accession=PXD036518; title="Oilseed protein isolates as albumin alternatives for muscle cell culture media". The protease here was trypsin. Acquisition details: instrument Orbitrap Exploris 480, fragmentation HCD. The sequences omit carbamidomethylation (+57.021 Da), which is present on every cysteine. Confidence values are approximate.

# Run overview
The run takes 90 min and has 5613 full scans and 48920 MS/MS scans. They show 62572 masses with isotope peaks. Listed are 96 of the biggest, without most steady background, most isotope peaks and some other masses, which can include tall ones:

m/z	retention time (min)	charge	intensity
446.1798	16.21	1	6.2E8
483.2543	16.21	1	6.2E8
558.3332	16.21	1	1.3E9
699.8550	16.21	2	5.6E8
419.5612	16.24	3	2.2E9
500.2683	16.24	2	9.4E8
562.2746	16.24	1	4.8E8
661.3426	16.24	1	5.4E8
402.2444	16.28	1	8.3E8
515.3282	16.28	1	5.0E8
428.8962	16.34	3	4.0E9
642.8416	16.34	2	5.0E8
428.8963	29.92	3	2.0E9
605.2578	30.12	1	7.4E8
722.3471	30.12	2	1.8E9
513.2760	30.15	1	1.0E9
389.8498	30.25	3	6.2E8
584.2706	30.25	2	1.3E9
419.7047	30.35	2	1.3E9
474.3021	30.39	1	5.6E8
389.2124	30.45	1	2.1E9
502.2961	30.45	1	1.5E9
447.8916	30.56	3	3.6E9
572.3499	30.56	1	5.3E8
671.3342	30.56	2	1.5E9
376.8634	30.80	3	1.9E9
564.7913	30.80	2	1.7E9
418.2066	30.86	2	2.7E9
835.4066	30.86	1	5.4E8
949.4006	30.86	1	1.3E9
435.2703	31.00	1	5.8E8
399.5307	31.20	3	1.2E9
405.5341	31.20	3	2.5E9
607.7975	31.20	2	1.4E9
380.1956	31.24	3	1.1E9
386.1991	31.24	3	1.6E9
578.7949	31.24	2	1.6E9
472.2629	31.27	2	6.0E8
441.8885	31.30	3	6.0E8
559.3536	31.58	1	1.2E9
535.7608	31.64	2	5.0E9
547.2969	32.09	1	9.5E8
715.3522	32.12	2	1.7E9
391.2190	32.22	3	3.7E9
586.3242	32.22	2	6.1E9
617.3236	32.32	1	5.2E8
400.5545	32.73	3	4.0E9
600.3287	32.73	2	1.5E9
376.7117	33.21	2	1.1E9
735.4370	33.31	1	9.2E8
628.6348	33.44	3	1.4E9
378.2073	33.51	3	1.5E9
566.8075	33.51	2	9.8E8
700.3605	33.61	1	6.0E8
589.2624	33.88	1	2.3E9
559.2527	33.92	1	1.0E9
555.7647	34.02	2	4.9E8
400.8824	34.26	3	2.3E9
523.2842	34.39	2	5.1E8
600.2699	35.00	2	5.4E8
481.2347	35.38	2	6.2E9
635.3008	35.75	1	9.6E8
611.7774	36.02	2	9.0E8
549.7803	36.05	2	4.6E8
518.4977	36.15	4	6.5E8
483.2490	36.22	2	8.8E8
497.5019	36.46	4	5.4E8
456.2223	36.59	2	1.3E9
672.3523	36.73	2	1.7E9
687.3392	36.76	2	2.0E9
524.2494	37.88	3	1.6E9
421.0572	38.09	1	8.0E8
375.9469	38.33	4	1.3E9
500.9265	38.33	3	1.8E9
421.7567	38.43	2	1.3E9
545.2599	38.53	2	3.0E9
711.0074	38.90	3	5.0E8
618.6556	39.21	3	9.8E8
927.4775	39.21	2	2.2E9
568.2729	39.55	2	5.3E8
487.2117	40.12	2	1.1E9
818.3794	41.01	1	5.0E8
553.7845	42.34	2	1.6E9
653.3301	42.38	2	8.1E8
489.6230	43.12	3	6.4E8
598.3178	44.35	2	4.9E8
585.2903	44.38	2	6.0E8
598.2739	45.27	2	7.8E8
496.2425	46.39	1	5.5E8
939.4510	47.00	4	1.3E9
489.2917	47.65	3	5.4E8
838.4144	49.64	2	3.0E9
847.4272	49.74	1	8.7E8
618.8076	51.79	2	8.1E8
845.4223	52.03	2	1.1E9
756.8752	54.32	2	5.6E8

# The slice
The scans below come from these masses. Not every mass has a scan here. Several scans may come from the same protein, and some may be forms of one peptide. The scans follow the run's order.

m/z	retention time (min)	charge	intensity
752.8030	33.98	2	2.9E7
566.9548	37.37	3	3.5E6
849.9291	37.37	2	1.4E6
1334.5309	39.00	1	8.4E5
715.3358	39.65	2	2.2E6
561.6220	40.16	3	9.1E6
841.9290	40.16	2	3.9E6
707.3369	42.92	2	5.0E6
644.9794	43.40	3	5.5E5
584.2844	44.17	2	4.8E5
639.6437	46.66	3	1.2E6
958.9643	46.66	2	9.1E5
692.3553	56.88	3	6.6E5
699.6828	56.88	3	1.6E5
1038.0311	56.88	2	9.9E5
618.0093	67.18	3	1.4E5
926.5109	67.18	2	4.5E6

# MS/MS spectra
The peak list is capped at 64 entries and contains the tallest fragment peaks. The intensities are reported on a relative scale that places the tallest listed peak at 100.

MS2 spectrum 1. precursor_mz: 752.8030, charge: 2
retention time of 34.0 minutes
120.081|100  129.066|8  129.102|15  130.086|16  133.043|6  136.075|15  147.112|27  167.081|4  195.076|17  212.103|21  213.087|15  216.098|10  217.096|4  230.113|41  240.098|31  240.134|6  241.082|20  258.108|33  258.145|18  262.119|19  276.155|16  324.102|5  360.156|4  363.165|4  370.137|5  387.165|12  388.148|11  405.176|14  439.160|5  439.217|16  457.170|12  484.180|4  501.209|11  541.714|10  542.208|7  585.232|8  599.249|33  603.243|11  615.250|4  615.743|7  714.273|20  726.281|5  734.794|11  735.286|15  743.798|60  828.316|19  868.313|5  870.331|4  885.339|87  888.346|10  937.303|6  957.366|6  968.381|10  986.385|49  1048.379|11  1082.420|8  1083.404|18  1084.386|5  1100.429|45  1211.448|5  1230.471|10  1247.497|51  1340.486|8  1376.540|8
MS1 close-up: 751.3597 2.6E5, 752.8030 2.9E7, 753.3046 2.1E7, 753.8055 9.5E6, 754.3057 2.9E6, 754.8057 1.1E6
Peptide candidates:
1. QEFNTGNDCYEK | 0.99
Source protein: Myrosinase-associated protein (HID58_020627, A0ABQ8CU55)
Peaks accounted for:
120.081|100(imm. F)  129.066|8(unassigned)  129.102|15(y1-H2O)  130.086|16(y1-NH3)  133.043|6(imm. C(cam))  136.075|15(imm. Y)  147.112|27(y1)  167.081|4(unassigned)  195.076|17(unassigned)  212.103|21(unassigned)  213.087|15(unassigned)  216.098|10(int. NT)  217.096|4(unassigned)  230.113|41(a2)  240.098|31(b2-H2O)  240.134|6(unassigned)  241.082|20(b2-NH3)  258.108|33(b2)  258.145|18(y2-H2O)  262.119|19(int. FN)  276.155|16(y2)  324.102|5(int. CY)  360.156|4(unassigned)  363.165|4(int. FNT)  370.137|5(unassigned)  387.165|12(b3-H2O)  388.148|11(b3-NH3)  405.176|14(b3)  439.160|5(unassigned)  439.217|16(y3)  457.170|12(unassigned)  484.180|4(unassigned)  501.209|11(b4-H2O)  541.714|10(y9-H2O^2)  542.208|7(y9-NH3^2)  585.232|8(unassigned)  599.249|33(y4)  603.243|11(b5-NH3)  615.250|4(y10-H2O^2)  615.743|7(y10-NH3^2)  714.273|20(y5)  726.281|5(unassigned)  734.794|11(unassigned)  735.286|15(unassigned)  743.798|60(p-H2O^2)  828.316|19(y6)  868.313|5(y7-NH3)  870.331|4(unassigned)  885.339|87(y7)  888.346|10(b8-H2O)  937.303|6(unassigned)  957.366|6(unassigned)  968.381|10(y8-H2O)  986.385|49(y8)  1048.379|11(b9-H2O)  1082.420|8(y9-H2O)  1083.404|18(y9-NH3)  1084.386|5(unassigned)  1100.429|45(y9)  1211.448|5(b10-H2O)  1230.471|10(y10-NH3)  1247.497|51(y10)  1340.486|8(b11-H2O)  1376.540|8(y11)

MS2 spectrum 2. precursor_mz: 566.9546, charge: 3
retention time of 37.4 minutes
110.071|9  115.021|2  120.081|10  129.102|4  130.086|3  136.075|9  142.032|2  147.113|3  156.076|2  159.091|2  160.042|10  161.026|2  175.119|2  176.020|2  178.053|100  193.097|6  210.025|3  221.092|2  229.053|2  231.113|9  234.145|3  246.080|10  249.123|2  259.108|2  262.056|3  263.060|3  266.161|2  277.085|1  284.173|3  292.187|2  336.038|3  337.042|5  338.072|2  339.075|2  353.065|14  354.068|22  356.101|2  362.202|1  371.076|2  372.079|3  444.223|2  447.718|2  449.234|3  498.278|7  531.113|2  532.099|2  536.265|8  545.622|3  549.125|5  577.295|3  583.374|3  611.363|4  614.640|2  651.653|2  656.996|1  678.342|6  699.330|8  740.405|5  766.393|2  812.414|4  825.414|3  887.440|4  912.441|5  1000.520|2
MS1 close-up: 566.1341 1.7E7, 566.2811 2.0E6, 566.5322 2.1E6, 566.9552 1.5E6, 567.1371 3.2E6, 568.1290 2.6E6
Peptide candidates:
1. LRNNIEM[Oxidation]LYSSGASK | 0.99
Source protein: Myrosinase-associated protein (HID58_020627, A0ABQ8CU55)
Peaks accounted for:
110.071|9(unassigned)  115.021|2(unassigned)  120.081|10(unassigned)  129.102|4(y1-H2O)  130.086|3(y1-NH3)  136.075|9(imm. Y)  142.032|2(unassigned)  147.113|3(y1)  156.076|2(unassigned)  159.091|2(unassigned)  160.042|10(unassigned)  161.026|2(unassigned)  175.119|2(unassigned)  176.020|2(unassigned)  178.053|100(unassigned)  193.097|6(unassigned)  210.025|3(unassigned)  221.092|2(unassigned)  229.053|2(unassigned)  231.113|9(unassigned)  234.145|3(y2)  246.080|10(unassigned)  249.123|2(unassigned)  259.108|2(unassigned)  262.056|3(unassigned)  263.060|3(unassigned)  266.161|2(unassigned)  277.085|1(unassigned)  284.173|3(unassigned)  292.187|2(unassigned)  336.038|3(unassigned)  337.042|5(unassigned)  338.072|2(unassigned)  339.075|2(unassigned)  353.065|14(unassigned)  354.068|22(unassigned)  356.101|2(unassigned)  362.202|1(y4)  371.076|2(unassigned)  372.079|3(unassigned)  444.223|2(b7^2)  447.718|2(unassigned)  449.234|3(y5)  498.278|7(b4)  531.113|2(unassigned)  532.099|2(unassigned)  536.265|8(y6)  545.622|3(p-CH4SO^3)  549.125|5(unassigned)  577.295|3(unassigned)  583.374|3(unassigned)  611.363|4(b5)  614.640|2(unassigned)  651.653|2(unassigned)  656.996|1(unassigned)  678.342|6(unassigned)  699.330|8(y7)  740.405|5(b6)  766.393|2(unassigned)  812.414|4(y8)  825.414|3(unassigned)  887.440|4(b7)  912.441|5(unassigned)  1000.520|2(b8)

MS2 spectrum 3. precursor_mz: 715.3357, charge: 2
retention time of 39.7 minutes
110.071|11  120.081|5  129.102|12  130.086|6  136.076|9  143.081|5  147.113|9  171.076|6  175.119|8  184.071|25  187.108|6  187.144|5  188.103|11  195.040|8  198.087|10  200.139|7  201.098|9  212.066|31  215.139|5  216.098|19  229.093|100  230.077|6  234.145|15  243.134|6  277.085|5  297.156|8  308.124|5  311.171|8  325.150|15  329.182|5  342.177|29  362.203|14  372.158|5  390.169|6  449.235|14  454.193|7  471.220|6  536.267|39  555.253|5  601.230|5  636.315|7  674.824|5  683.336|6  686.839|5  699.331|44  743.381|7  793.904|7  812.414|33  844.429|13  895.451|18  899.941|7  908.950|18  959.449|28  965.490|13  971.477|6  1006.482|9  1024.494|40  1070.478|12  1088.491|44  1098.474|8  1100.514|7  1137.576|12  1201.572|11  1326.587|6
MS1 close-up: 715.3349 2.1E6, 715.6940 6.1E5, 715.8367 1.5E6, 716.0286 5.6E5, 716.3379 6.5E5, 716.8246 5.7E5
Relative to scan 2, the neutral mass is about 269.19 Da lighter. Recurring here: scan 2's y1, y2, y4, y5, y6, y7 and y8. Shifted by that mass: scan 2's b4 to 229.093 (b2 here), b5 to 342.177 (b3 here), b6 to 471.220 (b4 here).
Peptide candidates:
1. NNIEM[Oxidation]LYSSGASK | 0.99
Source protein: Myrosinase-associated protein (HID58_020627, A0ABQ8CU55)
Peaks accounted for:
110.071|11(unassigned)  120.081|5(unassigned)  129.102|12(y1-H2O)  130.086|6(y1-NH3)  136.076|9(imm. Y)  143.081|5(unassigned)  147.113|9(y1)  171.076|6(unassigned)  175.119|8(unassigned)  184.071|25(unassigned)  187.108|6(unassigned)  187.144|5(unassigned)  188.103|11(unassigned)  195.040|8(unassigned)  198.087|10(int. SGA-H2O)  200.139|7(unassigned)  201.098|9(a2)  212.066|31(b2-NH3)  215.139|5(int. IE-CO)  216.098|19(int. SGA)  229.093|100(b2)  230.077|6(unassigned)  234.145|15(y2)  243.134|6(int. IE)  277.085|5(int. EM[Oxidation])  297.156|8(unassigned)  308.124|5(unassigned)  311.171|8(unassigned)  325.150|15(b3-NH3)  329.182|5(unassigned)  342.177|29(b3)  362.203|14(y4)  372.158|5(int. IEM[Oxidation]-H2O)  390.169|6(int. IEM[Oxidation])  449.235|14(y5)  454.193|7(b4-NH3)  471.220|6(b4)  536.267|39(y6)  555.253|5(unassigned)  601.230|5(b5-NH3)  636.315|7(unassigned)  674.824|5(unassigned)  683.336|6(p-CH4SO^2)  686.839|5(unassigned)  699.331|44(y7)  743.381|7(unassigned)  793.904|7(unassigned)  812.414|33(y8)  844.429|13(unassigned)  895.451|18(y9-CH4SO)  899.941|7(unassigned)  908.950|18(unassigned)  959.449|28(y9)  965.490|13(unassigned)  971.477|6(unassigned)  1006.482|9(unassigned)  1024.494|40(y10-CH4SO)  1070.478|12(y10-H2O)  1088.491|44(y10)  1098.474|8(unassigned)  1100.514|7(unassigned)  1137.576|12(y11-CH4SO)  1201.572|11(y11)  1326.587|6(unassigned)

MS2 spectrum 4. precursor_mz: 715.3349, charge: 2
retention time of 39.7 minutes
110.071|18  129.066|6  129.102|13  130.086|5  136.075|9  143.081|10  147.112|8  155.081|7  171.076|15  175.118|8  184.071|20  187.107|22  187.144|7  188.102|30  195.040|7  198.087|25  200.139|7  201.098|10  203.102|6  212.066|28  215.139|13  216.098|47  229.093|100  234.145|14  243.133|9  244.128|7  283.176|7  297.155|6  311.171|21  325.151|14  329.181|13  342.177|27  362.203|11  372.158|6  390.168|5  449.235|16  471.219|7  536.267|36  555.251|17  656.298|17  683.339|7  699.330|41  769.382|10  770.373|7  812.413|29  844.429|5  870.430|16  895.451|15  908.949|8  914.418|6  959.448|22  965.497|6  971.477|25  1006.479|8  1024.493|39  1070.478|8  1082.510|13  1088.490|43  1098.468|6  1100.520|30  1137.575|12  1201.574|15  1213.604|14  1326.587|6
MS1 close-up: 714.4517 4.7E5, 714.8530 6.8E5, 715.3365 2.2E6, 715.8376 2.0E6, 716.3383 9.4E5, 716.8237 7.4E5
The same precursor as scan 3 and at about the same time. Shared peaks include that scan's y4, y5, y6, y7, y8, y9, y10 and y11.
Peptide candidates:
1. NNIEM[Oxidation]LYSSGASK | 0.99
Source protein: Myrosinase-associated protein (HID58_020627, A0ABQ8CU55)
Peaks accounted for:
110.071|18(unassigned)  129.066|6(int. GA)  129.102|13(y1-H2O)  130.086|5(y1-NH3)  136.075|9(imm. Y)  143.081|10(unassigned)  147.112|8(y1)  155.081|7(unassigned)  171.076|15(unassigned)  175.118|8(unassigned)  184.071|20(unassigned)  187.107|22(unassigned)  187.144|7(unassigned)  188.102|30(unassigned)  195.040|7(unassigned)  198.087|25(int. SGA-H2O)  200.139|7(unassigned)  201.098|10(a2)  203.102|6(unassigned)  212.066|28(b2-NH3)  215.139|13(int. IE-CO)  216.098|47(int. SGA)  229.093|100(b2)  234.145|14(y2)  243.133|9(int. IE)  244.128|7(unassigned)  283.176|7(unassigned)  297.155|6(unassigned)  311.171|21(unassigned)  325.151|14(b3-NH3)  329.181|13(unassigned)  342.177|27(b3)  362.203|11(y4)  372.158|6(int. IEM[Oxidation]-H2O)  390.168|5(int. IEM[Oxidation])  449.235|16(y5)  471.219|7(b4)  536.267|36(y6)  555.251|17(unassigned)  656.298|17(unassigned)  683.339|7(p-CH4SO^2)  699.330|41(y7)  769.382|10(unassigned)  770.373|7(unassigned)  812.413|29(y8)  844.429|5(unassigned)  870.430|16(unassigned)  895.451|15(y9-CH4SO)  908.949|8(unassigned)  914.418|6(unassigned)  959.448|22(y9)  965.497|6(unassigned)  971.477|25(unassigned)  1006.479|8(unassigned)  1024.493|39(y10-CH4SO)  1070.478|8(y10-H2O)  1082.510|13(unassigned)  1088.490|43(y10)  1098.468|6(unassigned)  1100.520|30(unassigned)  1137.575|12(y11-CH4SO)  1201.574|15(y11)  1213.604|14(unassigned)  1326.587|6(unassigned)

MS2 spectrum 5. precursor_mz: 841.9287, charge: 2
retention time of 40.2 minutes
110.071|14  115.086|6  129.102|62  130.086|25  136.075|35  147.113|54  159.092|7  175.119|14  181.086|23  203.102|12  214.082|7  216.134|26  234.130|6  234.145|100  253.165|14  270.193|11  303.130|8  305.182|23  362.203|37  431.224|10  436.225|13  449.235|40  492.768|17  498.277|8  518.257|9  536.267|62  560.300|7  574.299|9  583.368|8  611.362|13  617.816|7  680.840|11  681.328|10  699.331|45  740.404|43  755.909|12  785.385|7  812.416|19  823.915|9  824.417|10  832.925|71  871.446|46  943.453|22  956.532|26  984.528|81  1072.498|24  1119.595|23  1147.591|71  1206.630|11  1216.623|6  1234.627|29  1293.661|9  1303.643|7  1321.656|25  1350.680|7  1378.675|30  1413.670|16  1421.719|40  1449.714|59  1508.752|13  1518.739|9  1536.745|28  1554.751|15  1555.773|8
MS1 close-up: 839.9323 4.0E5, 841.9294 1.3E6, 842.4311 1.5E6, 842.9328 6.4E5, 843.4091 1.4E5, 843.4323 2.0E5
Relative to scan 2, the neutral mass is about 16.00 Da lighter. The peaks in common include that scan's b6, y1, y2, y4, y5, y6, y7 and y8. Shifted by that mass, divided by the ion's charge: that scan's b7 to 871.446, b7^2 to 436.225, b8 to 984.528.
Peptide candidates:
1. LRNNIEMLYSSGASK | 0.99
Source protein: Myrosinase-associated protein (HID58_020627, A0ABQ8CU55)
Peaks accounted for:
110.071|14(unassigned)  115.086|6(unassigned)  129.102|62(y1-H2O)  130.086|25(y1-NH3)  136.075|35(imm. Y)  147.113|54(y1)  159.092|7(unassigned)  175.119|14(unassigned)  181.086|23(unassigned)  203.102|12(unassigned)  214.082|7(unassigned)  216.134|26(y2-H2O)  234.130|6(unassigned)  234.145|100(y2)  253.165|14(b2-NH3)  270.193|11(b2)  303.130|8(int. SSGA)  305.182|23(y3)  362.203|37(y4)  431.224|10(y5-H2O)  436.225|13(b7^2)  449.235|40(y5)  492.768|17(b8^2)  498.277|8(b4)  518.257|9(y6-H2O)  536.267|62(y6)  560.300|7(unassigned)  574.299|9(b9^2)  583.368|8(a5)  611.362|13(b5)  617.816|7(b10^2)  680.840|11(b12-H2O^2)  681.328|10(unassigned)  699.331|45(y7)  740.404|43(b6)  755.909|12(unassigned)  785.385|7(y14^2)  812.416|19(y8)  823.915|9(unassigned)  824.417|10(unassigned)  832.925|71(p-H2O^2)  871.446|46(b7)  943.453|22(y9)  956.532|26(a8)  984.528|81(b8)  1072.498|24(y10)  1119.595|23(a9)  1147.591|71(b9)  1206.630|11(a10)  1216.623|6(b10-H2O)  1234.627|29(b10)  1293.661|9(a11)  1303.643|7(b11-H2O)  1321.656|25(b11)  1350.680|7(a12)  1378.675|30(b12)  1413.670|16(y13)  1421.719|40(a13)  1449.714|59(b13)  1508.752|13(a14)  1518.739|9(b14-H2O)  1536.745|28(b14)  1554.751|15(unassigned)  1555.773|8(unassigned)

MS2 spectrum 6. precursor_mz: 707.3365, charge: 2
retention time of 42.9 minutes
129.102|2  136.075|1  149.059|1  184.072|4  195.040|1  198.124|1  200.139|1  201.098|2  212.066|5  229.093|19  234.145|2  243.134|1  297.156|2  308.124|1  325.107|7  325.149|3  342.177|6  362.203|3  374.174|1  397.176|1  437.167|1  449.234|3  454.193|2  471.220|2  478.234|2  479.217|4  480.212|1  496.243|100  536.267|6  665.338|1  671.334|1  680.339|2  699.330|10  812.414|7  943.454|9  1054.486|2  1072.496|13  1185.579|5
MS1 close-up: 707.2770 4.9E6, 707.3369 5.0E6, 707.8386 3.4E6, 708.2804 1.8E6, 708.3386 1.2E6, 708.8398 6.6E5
Relative to scan 4, this peptide measures about 16.00 Da lighter. Recurring here: that scan's b3, b4, y2, y4, y5, y6, y7 and y8. Moved by the same mass: scan 4's y9 to 943.454, y10 to 1072.496, y11 to 1185.579.
Peptide candidates:
1. NNIEMLYSSGASK | 0.99
Source protein: Myrosinase-associated protein (HID58_020627, A0ABQ8CU55)
Peaks accounted for:
129.102|2(y1-H2O)  136.075|1(imm. Y)  149.059|1(unassigned)  184.072|4(unassigned)  195.040|1(unassigned)  198.124|1(unassigned)  200.139|1(unassigned)  201.098|2(a2)  212.066|5(b2-NH3)  229.093|19(b2)  234.145|2(y2)  243.134|1(int. IE)  297.156|2(unassigned)  308.124|1(unassigned)  325.107|7(unassigned)  325.149|3(b3-NH3)  342.177|6(b3)  362.203|3(y4)  374.174|1(int. IEM)  397.176|1(unassigned)  437.167|1(unassigned)  449.234|3(y5)  454.193|2(b4-NH3)  471.220|2(b4)  478.234|2(unassigned)  479.217|4(unassigned)  480.212|1(unassigned)  496.243|100(unassigned)  536.267|6(y6)  665.338|1(unassigned)  671.334|1(unassigned)  680.339|2(unassigned)  699.330|10(y7)  812.414|7(y8)  943.454|9(y9)  1054.486|2(y10-H2O)  1072.496|13(y10)  1185.579|5(y11)

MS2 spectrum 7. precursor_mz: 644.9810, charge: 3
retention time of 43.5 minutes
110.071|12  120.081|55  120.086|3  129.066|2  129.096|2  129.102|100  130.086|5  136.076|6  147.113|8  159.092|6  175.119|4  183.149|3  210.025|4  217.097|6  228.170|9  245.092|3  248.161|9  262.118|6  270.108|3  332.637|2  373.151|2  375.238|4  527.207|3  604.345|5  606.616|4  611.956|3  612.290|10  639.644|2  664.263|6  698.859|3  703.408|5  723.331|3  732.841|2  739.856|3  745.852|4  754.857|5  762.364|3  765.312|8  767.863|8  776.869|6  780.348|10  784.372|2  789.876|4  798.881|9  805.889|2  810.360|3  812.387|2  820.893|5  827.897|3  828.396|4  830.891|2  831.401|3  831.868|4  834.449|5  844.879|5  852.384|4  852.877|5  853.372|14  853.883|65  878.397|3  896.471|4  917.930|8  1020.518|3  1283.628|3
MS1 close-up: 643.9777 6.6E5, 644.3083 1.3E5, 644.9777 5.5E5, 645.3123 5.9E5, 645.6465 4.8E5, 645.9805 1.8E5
Peptide candidates:
1. FNQM[Oxidation]ISNWKEDYITK | 0.90
Source protein: Myrosinase-associated protein (HID58_020627, A0ABQ8CU55)
Peaks accounted for:
110.071|12(unassigned)  120.081|55(imm. F)  120.086|3(unassigned)  129.066|2(unassigned)  129.096|2(unassigned)  129.102|100(y1-H2O)  130.086|5(y1-NH3)  136.076|6(imm. Y)  147.113|8(y1)  159.092|6(imm. W)  175.119|4(unassigned)  183.149|3(unassigned)  210.025|4(unassigned)  217.097|6(unassigned)  228.170|9(unassigned)  245.092|3(b2-NH3)  248.161|9(y2)  262.118|6(b2)  270.108|3(unassigned)  332.637|2(unassigned)  373.151|2(b3-NH3)  375.238|4(unassigned)  527.207|3(unassigned)  604.345|5(unassigned)  606.616|4(unassigned)  611.956|3(unassigned)  612.290|10(unassigned)  639.644|2(unassigned)  664.263|6(unassigned)  698.859|3(y11^2)  703.408|5(unassigned)  723.331|3(unassigned)  732.841|2(unassigned)  739.856|3(unassigned)  745.852|4(unassigned)  754.857|5(unassigned)  762.364|3(unassigned)  765.312|8(unassigned)  767.863|8(unassigned)  776.869|6(unassigned)  780.348|10(unassigned)  784.372|2(unassigned)  789.876|4(unassigned)  798.881|9(unassigned)  805.889|2(unassigned)  810.360|3(unassigned)  812.387|2(unassigned)  820.893|5(unassigned)  827.897|3(y13-NH3^2)  828.396|4(y13-NH3^2 isotope)  830.891|2(unassigned)  831.401|3(unassigned)  831.868|4(unassigned)  834.449|5(unassigned)  844.879|5(unassigned)  852.384|4(unassigned)  852.877|5(unassigned)  853.372|14(unassigned)  853.883|65(unassigned)  878.397|3(unassigned)  896.471|4(y7)  917.930|8(unassigned)  1020.518|3(unassigned)  1283.628|3(y10)

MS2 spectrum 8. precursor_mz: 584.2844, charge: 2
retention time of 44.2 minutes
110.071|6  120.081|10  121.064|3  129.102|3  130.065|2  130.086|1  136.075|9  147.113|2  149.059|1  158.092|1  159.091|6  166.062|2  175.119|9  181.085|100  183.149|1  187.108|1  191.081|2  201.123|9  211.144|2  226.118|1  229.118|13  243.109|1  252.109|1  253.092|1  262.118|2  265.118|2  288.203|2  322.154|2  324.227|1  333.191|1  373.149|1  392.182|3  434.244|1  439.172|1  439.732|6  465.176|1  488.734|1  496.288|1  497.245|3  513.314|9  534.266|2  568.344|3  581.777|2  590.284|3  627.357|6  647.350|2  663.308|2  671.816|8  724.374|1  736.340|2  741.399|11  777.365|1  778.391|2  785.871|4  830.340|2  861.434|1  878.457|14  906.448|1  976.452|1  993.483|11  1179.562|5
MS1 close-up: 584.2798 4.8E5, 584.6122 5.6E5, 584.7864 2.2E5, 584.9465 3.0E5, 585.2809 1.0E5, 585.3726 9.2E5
Peptide candidates:
1. FNQMISNWK | 0.90
Source protein: Myrosinase-associated protein (HID58_020627, A0ABQ8CU55)
Peaks accounted for:
110.071|6(unassigned)  120.081|10(imm. F)  121.064|3(unassigned)  129.102|3(y1-H2O)  130.065|2(unassigned)  130.086|1(y1-NH3)  136.075|9(unassigned)  147.113|2(y1)  149.059|1(unassigned)  158.092|1(unassigned)  159.091|6(imm. W)  166.062|2(unassigned)  175.119|9(unassigned)  181.085|100(unassigned)  183.149|1(unassigned)  187.108|1(unassigned)  191.081|2(unassigned)  201.123|9(unassigned)  211.144|2(unassigned)  226.118|1(unassigned)  229.118|13(unassigned)  243.109|1(unassigned)  252.109|1(unassigned)  253.092|1(unassigned)  262.118|2(b2)  265.118|2(unassigned)  288.203|2(unassigned)  322.154|2(unassigned)  324.227|1(unassigned)  333.191|1(y2)  373.149|1(b3-NH3)  392.182|3(unassigned)  434.244|1(unassigned)  439.172|1(unassigned)  439.732|6(unassigned)  465.176|1(unassigned)  488.734|1(unassigned)  496.288|1(unassigned)  497.245|3(unassigned)  513.314|9(unassigned)  534.266|2(y4)  568.344|3(unassigned)  581.777|2(unassigned)  590.284|3(unassigned)  627.357|6(unassigned)  647.350|2(y5)  663.308|2(unassigned)  671.816|8(unassigned)  724.374|1(unassigned)  736.340|2(unassigned)  741.399|11(unassigned)  777.365|1(unassigned)  778.391|2(y6)  785.871|4(unassigned)  830.340|2(unassigned)  861.434|1(unassigned)  878.457|14(unassigned)  906.448|1(y7)  976.452|1(unassigned)  993.483|11(unassigned)  1179.562|5(unassigned)

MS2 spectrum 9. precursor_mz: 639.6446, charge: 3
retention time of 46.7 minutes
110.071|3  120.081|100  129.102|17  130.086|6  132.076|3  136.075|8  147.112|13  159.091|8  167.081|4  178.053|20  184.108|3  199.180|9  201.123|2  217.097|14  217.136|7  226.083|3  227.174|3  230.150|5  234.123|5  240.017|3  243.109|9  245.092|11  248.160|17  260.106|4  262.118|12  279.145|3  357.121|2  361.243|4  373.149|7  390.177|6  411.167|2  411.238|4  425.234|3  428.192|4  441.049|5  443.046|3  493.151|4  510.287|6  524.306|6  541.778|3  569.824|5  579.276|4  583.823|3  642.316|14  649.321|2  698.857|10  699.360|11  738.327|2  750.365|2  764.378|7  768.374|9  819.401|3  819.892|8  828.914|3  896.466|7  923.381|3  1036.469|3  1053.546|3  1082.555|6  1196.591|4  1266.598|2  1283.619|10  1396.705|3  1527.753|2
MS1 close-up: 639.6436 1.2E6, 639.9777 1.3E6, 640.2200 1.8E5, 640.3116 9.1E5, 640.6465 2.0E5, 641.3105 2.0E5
Against scan 7, the neutral mass is about 16.01 Da lighter. The peaks in common include that scan's b2, y1, y2, y7, y10 and y11^2.
Peptide candidates:
1. FNQMISNWKEDYITK | 0.99
Source protein: Myrosinase-associated protein (HID58_020627, A0ABQ8CU55)
Peaks accounted for:
110.071|3(unassigned)  120.081|100(imm. F)  129.102|17(y1-H2O)  130.086|6(y1-NH3)  132.076|3(unassigned)  136.075|8(imm. Y)  147.112|13(y1)  159.091|8(imm. W)  167.081|4(unassigned)  178.053|20(unassigned)  184.108|3(unassigned)  199.180|9(unassigned)  201.123|2(int. IS)  217.097|14(unassigned)  217.136|7(unassigned)  226.083|3(unassigned)  227.174|3(unassigned)  230.150|5(y2-H2O)  234.123|5(a2)  240.017|3(unassigned)  243.109|9(int. NQ)  245.092|11(b2-NH3)  248.160|17(y2)  260.106|4(int. QM)  262.118|12(b2)  279.145|3(unassigned)  357.121|2(unassigned)  361.243|4(y3)  373.149|7(b3-NH3)  390.177|6(b3)  411.167|2(unassigned)  411.238|4(unassigned)  425.234|3(unassigned)  428.192|4(unassigned)  441.049|5(unassigned)  443.046|3(unassigned)  493.151|4(unassigned)  510.287|6(unassigned)  524.306|6(y4)  541.778|3(y8^2)  569.824|5(unassigned)  579.276|4(unassigned)  583.823|3(unassigned)  642.316|14(y10^2)  649.321|2(unassigned)  698.857|10(y11^2)  699.360|11(y11^2 isotope)  738.327|2(unassigned)  750.365|2(y6-H2O)  764.378|7(y12^2)  768.374|9(y6)  819.401|3(y13-H2O^2)  819.892|8(y13-NH3^2)  828.914|3(unassigned)  896.466|7(y7)  923.381|3(unassigned)  1036.469|3(unassigned)  1053.546|3(unassigned)  1082.555|6(y8)  1196.591|4(y9)  1266.598|2(y10-NH3)  1283.619|10(y10)  1396.705|3(y11)  1527.753|2(y12)

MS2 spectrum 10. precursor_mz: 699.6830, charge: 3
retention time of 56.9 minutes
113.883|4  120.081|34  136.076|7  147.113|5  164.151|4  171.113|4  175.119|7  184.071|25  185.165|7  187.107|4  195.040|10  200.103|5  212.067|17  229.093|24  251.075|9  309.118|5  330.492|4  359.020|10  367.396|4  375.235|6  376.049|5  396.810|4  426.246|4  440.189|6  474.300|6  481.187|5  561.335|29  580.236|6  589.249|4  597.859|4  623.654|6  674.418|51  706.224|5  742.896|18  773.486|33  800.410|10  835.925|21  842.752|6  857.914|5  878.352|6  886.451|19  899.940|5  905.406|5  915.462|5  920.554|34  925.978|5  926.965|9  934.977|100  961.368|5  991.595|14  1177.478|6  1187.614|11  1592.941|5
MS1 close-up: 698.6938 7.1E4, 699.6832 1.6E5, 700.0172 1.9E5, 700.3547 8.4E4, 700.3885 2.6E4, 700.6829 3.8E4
Peptide candidates:
1. NNPTADGSAQQAFVISVISR with a sodium ion in place of a proton (+21.982 Da); the site is not settled | 0.90
Source protein: Myrosinase-associated protein (HID58_020627, A0ABQ8CU55)
Peaks accounted for:
113.883|4(unassigned)  120.081|34(imm. F)  136.076|7(unassigned)  147.113|5(unassigned)  164.151|4(unassigned)  171.113|4(unassigned)  175.119|7(y1)  184.071|25(unassigned)  185.165|7(unassigned)  187.107|4(int. SV)  195.040|10(unassigned)  200.103|5(int. AQ)  212.067|17(b2-NH3)  229.093|24(b2)  251.075|9(unassigned)  309.118|5(b3-NH3)  330.492|4(unassigned)  359.020|10(unassigned)  367.396|4(unassigned)  375.235|6(y3)  376.049|5(unassigned)  396.810|4(unassigned)  426.246|4(unassigned)  440.189|6(unassigned)  474.300|6(y4)  481.187|5(unassigned)  561.335|29(y5)  580.236|6(unassigned)  589.249|4(unassigned)  597.859|4(unassigned)  623.654|6(y18^3)  674.418|51(y6)  706.224|5(unassigned)  742.896|18(unassigned)  773.486|33(y7)  800.410|10(y15^2)  835.925|21(y16^2)  842.752|6(unassigned)  857.914|5(unassigned)  878.352|6(unassigned)  886.451|19(y17^2)  899.940|5(unassigned)  905.406|5(unassigned)  915.462|5(unassigned)  920.554|34(y8)  925.978|5(y18-H2O^2)  926.965|9(unassigned)  934.977|100(y18^2)  961.368|5(b10-NH3)  991.595|14(y9)  1177.478|6(b12)  1187.614|11(unassigned)  1592.941|5(unassigned)

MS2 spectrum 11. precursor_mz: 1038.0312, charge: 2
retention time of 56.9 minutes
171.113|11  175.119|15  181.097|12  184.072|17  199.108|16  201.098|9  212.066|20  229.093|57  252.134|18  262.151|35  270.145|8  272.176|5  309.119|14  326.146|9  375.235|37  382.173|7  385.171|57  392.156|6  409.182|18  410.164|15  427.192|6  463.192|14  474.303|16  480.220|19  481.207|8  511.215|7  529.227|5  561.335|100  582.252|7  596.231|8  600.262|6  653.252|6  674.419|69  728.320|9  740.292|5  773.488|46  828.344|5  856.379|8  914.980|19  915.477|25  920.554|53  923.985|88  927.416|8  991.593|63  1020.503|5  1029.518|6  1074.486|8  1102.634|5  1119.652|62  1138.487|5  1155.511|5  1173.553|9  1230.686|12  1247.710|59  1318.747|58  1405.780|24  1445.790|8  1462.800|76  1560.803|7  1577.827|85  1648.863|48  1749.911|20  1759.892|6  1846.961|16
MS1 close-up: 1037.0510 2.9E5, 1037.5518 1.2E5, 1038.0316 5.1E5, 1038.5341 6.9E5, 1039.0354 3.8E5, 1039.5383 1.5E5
Relative to scan 10, this peptide measures about 21.98 Da lighter. Recurring here: scan 10's y1, y3, y4, y5, y6, y7, y8 and y9. Shifted by that mass, divided by the ion's charge: scan 10's b12 to 1155.511, y18^2 to 923.985.
Peptide candidates:
1. NNPTADGSAQQAFVISVISR | 0.99
Source protein: Myrosinase-associated protein (HID58_020627, A0ABQ8CU55)
Peaks accounted for:
171.113|11(int. PT-CO)  175.119|15(y1)  181.097|12(int. PT-H2O)  184.072|17(unassigned)  199.108|16(int. PT)  201.098|9(a2)  212.066|20(b2-NH3)  229.093|57(b2)  252.134|18(int. PTA-H2O)  262.151|35(y2)  270.145|8(int. PTA)  272.176|5(unassigned)  309.119|14(b3-NH3)  326.146|9(b3)  375.235|37(y3)  382.173|7(unassigned)  385.171|57(int. PTAD)  392.156|6(unassigned)  409.182|18(b4-H2O)  410.164|15(b4-NH3)  427.192|6(b4)  463.192|14(unassigned)  474.303|16(y4)  480.220|19(b5-H2O)  481.207|8(b5-NH3)  511.215|7(unassigned)  529.227|5(int. PTADGS)  561.335|100(y5)  582.252|7(unassigned)  596.231|8(b6-NH3)  600.262|6(unassigned)  653.252|6(b7-NH3)  674.419|69(y6)  728.320|9(unassigned)  740.292|5(unassigned)  773.488|46(y7)  828.344|5(b9)  856.379|8(unassigned)  914.980|19(y18-H2O^2)  915.477|25(y18-NH3^2)  920.554|53(y8)  923.985|88(y18^2)  927.416|8(unassigned)  991.593|63(y9)  1020.503|5(unassigned)  1029.518|6(p-NH3^2)  1074.486|8(unassigned)  1102.634|5(y10-NH3)  1119.652|62(y10)  1138.487|5(unassigned)  1155.511|5(b12)  1173.553|9(unassigned)  1230.686|12(y11-NH3)  1247.710|59(y11)  1318.747|58(y12)  1405.780|24(y13)  1445.790|8(unassigned)  1462.800|76(y14)  1560.803|7(y15-NH3)  1577.827|85(y15)  1648.863|48(y16)  1749.911|20(y17)  1759.892|6(unassigned)  1846.961|16(y18)

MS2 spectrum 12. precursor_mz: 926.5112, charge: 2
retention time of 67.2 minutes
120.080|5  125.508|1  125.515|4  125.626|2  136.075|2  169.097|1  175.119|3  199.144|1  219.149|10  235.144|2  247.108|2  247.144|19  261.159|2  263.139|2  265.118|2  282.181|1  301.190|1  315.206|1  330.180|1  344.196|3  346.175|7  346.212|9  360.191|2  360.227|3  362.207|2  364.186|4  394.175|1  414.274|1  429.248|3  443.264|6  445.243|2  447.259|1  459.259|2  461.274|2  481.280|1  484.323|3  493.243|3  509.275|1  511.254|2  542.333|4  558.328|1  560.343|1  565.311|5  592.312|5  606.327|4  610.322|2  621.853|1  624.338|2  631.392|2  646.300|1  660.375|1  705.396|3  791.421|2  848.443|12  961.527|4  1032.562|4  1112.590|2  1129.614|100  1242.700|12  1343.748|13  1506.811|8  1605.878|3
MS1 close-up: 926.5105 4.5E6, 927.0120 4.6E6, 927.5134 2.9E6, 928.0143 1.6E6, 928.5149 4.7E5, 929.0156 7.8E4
Peptide candidates:
1. FVVYTLPALGCFPIVR | 0.99
Source protein: Myrosinase-associated protein (HID58_020627, A0ABQ8CU55)
Peaks accounted for:
120.080|5(imm. F)  125.508|1(unassigned)  125.515|4(unassigned)  125.626|2(unassigned)  136.075|2(imm. Y)  169.097|1(int. PA)  175.119|3(y1)  199.144|1(int. VV)  219.149|10(a2)  235.144|2(int. VY-CO)  247.108|2(int. YT-H2O)  247.144|19(b2)  261.159|2(unassigned)  263.139|2(int. VY)  265.118|2(int. YT)  282.181|1(int. LPA)  301.190|1(unassigned)  315.206|1(unassigned)  330.180|1(unassigned)  344.196|3(unassigned)  346.175|7(int. VYT-H2O)  346.212|9(b3)  360.191|2(unassigned)  360.227|3(unassigned)  362.207|2(int. VVY)  364.186|4(int. VYT)  394.175|1(unassigned)  414.274|1(unassigned)  429.248|3(unassigned)  443.264|6(unassigned)  445.243|2(unassigned)  447.259|1(unassigned)  459.259|2(unassigned)  461.274|2(unassigned)  481.280|1(a4)  484.323|3(y4)  493.243|3(unassigned)  509.275|1(b4)  511.254|2(unassigned)  542.333|4(unassigned)  558.328|1(unassigned)  560.343|1(unassigned)  565.311|5(y10^2)  592.312|5(b5-H2O)  606.327|4(unassigned)  610.322|2(b5)  621.853|1(y11^2)  624.338|2(unassigned)  631.392|2(y5)  646.300|1(int. PALGCF)  660.375|1(unassigned)  705.396|3(b6-H2O)  791.421|2(y6)  848.443|12(y7)  961.527|4(y8)  1032.562|4(y9)  1112.590|2(y10-NH3)  1129.614|100(y10)  1242.700|12(y11)  1343.748|13(y12)  1506.811|8(y13)  1605.878|3(y14)

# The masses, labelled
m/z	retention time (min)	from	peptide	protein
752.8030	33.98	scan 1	QEFNTGNDCYEK	Myrosinase-associated protein (A0ABQ8CU55)
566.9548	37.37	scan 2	LRNNIEM[Oxidation]LYSSGASK	Myrosinase-associated protein (A0ABQ8CU55)
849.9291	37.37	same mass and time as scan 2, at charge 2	LRNNIEM[Oxidation]LYSSGASK	Myrosinase-associated protein (A0ABQ8CU55)
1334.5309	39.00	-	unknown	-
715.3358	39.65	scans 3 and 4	NNIEM[Oxidation]LYSSGASK	Myrosinase-associated protein (A0ABQ8CU55)
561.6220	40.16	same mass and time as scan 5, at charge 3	LRNNIEMLYSSGASK	Myrosinase-associated protein (A0ABQ8CU55)
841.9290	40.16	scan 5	LRNNIEMLYSSGASK	Myrosinase-associated protein (A0ABQ8CU55)
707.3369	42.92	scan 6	NNIEMLYSSGASK	Myrosinase-associated protein (A0ABQ8CU55)
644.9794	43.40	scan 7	FNQM[Oxidation]ISNWKEDYITK	Myrosinase-associated protein (A0ABQ8CU55)
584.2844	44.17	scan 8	FNQMISNWK	Myrosinase-associated protein (A0ABQ8CU55)
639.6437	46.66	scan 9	FNQMISNWKEDYITK	Myrosinase-associated protein (A0ABQ8CU55)
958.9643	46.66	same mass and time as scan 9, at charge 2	FNQMISNWKEDYITK	Myrosinase-associated protein (A0ABQ8CU55)
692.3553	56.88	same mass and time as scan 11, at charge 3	NNPTADGSAQQAFVISVISR	Myrosinase-associated protein (A0ABQ8CU55)
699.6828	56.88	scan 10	NNPTADGSAQQAFVISVISR + a sodium ion in place of a proton (+21.982 Da) (site open)	Myrosinase-associated protein (A0ABQ8CU55)
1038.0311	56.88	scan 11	NNPTADGSAQQAFVISVISR	Myrosinase-associated protein (A0ABQ8CU55)
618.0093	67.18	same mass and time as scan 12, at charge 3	FVVYTLPALGCFPIVR	Myrosinase-associated protein (A0ABQ8CU55)
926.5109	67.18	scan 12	FVVYTLPALGCFPIVR	Myrosinase-associated protein (A0ABQ8CU55)

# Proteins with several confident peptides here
- Scans 1, 2, 3, 4, 5, 6, 7, 8, 9, 10, 11 and 12: 7 peptides of Myrosinase-associated protein (HID58_020627, A0ABQ8CU55). These scans cover residues 152-166 and 184-246 of its 400 residues.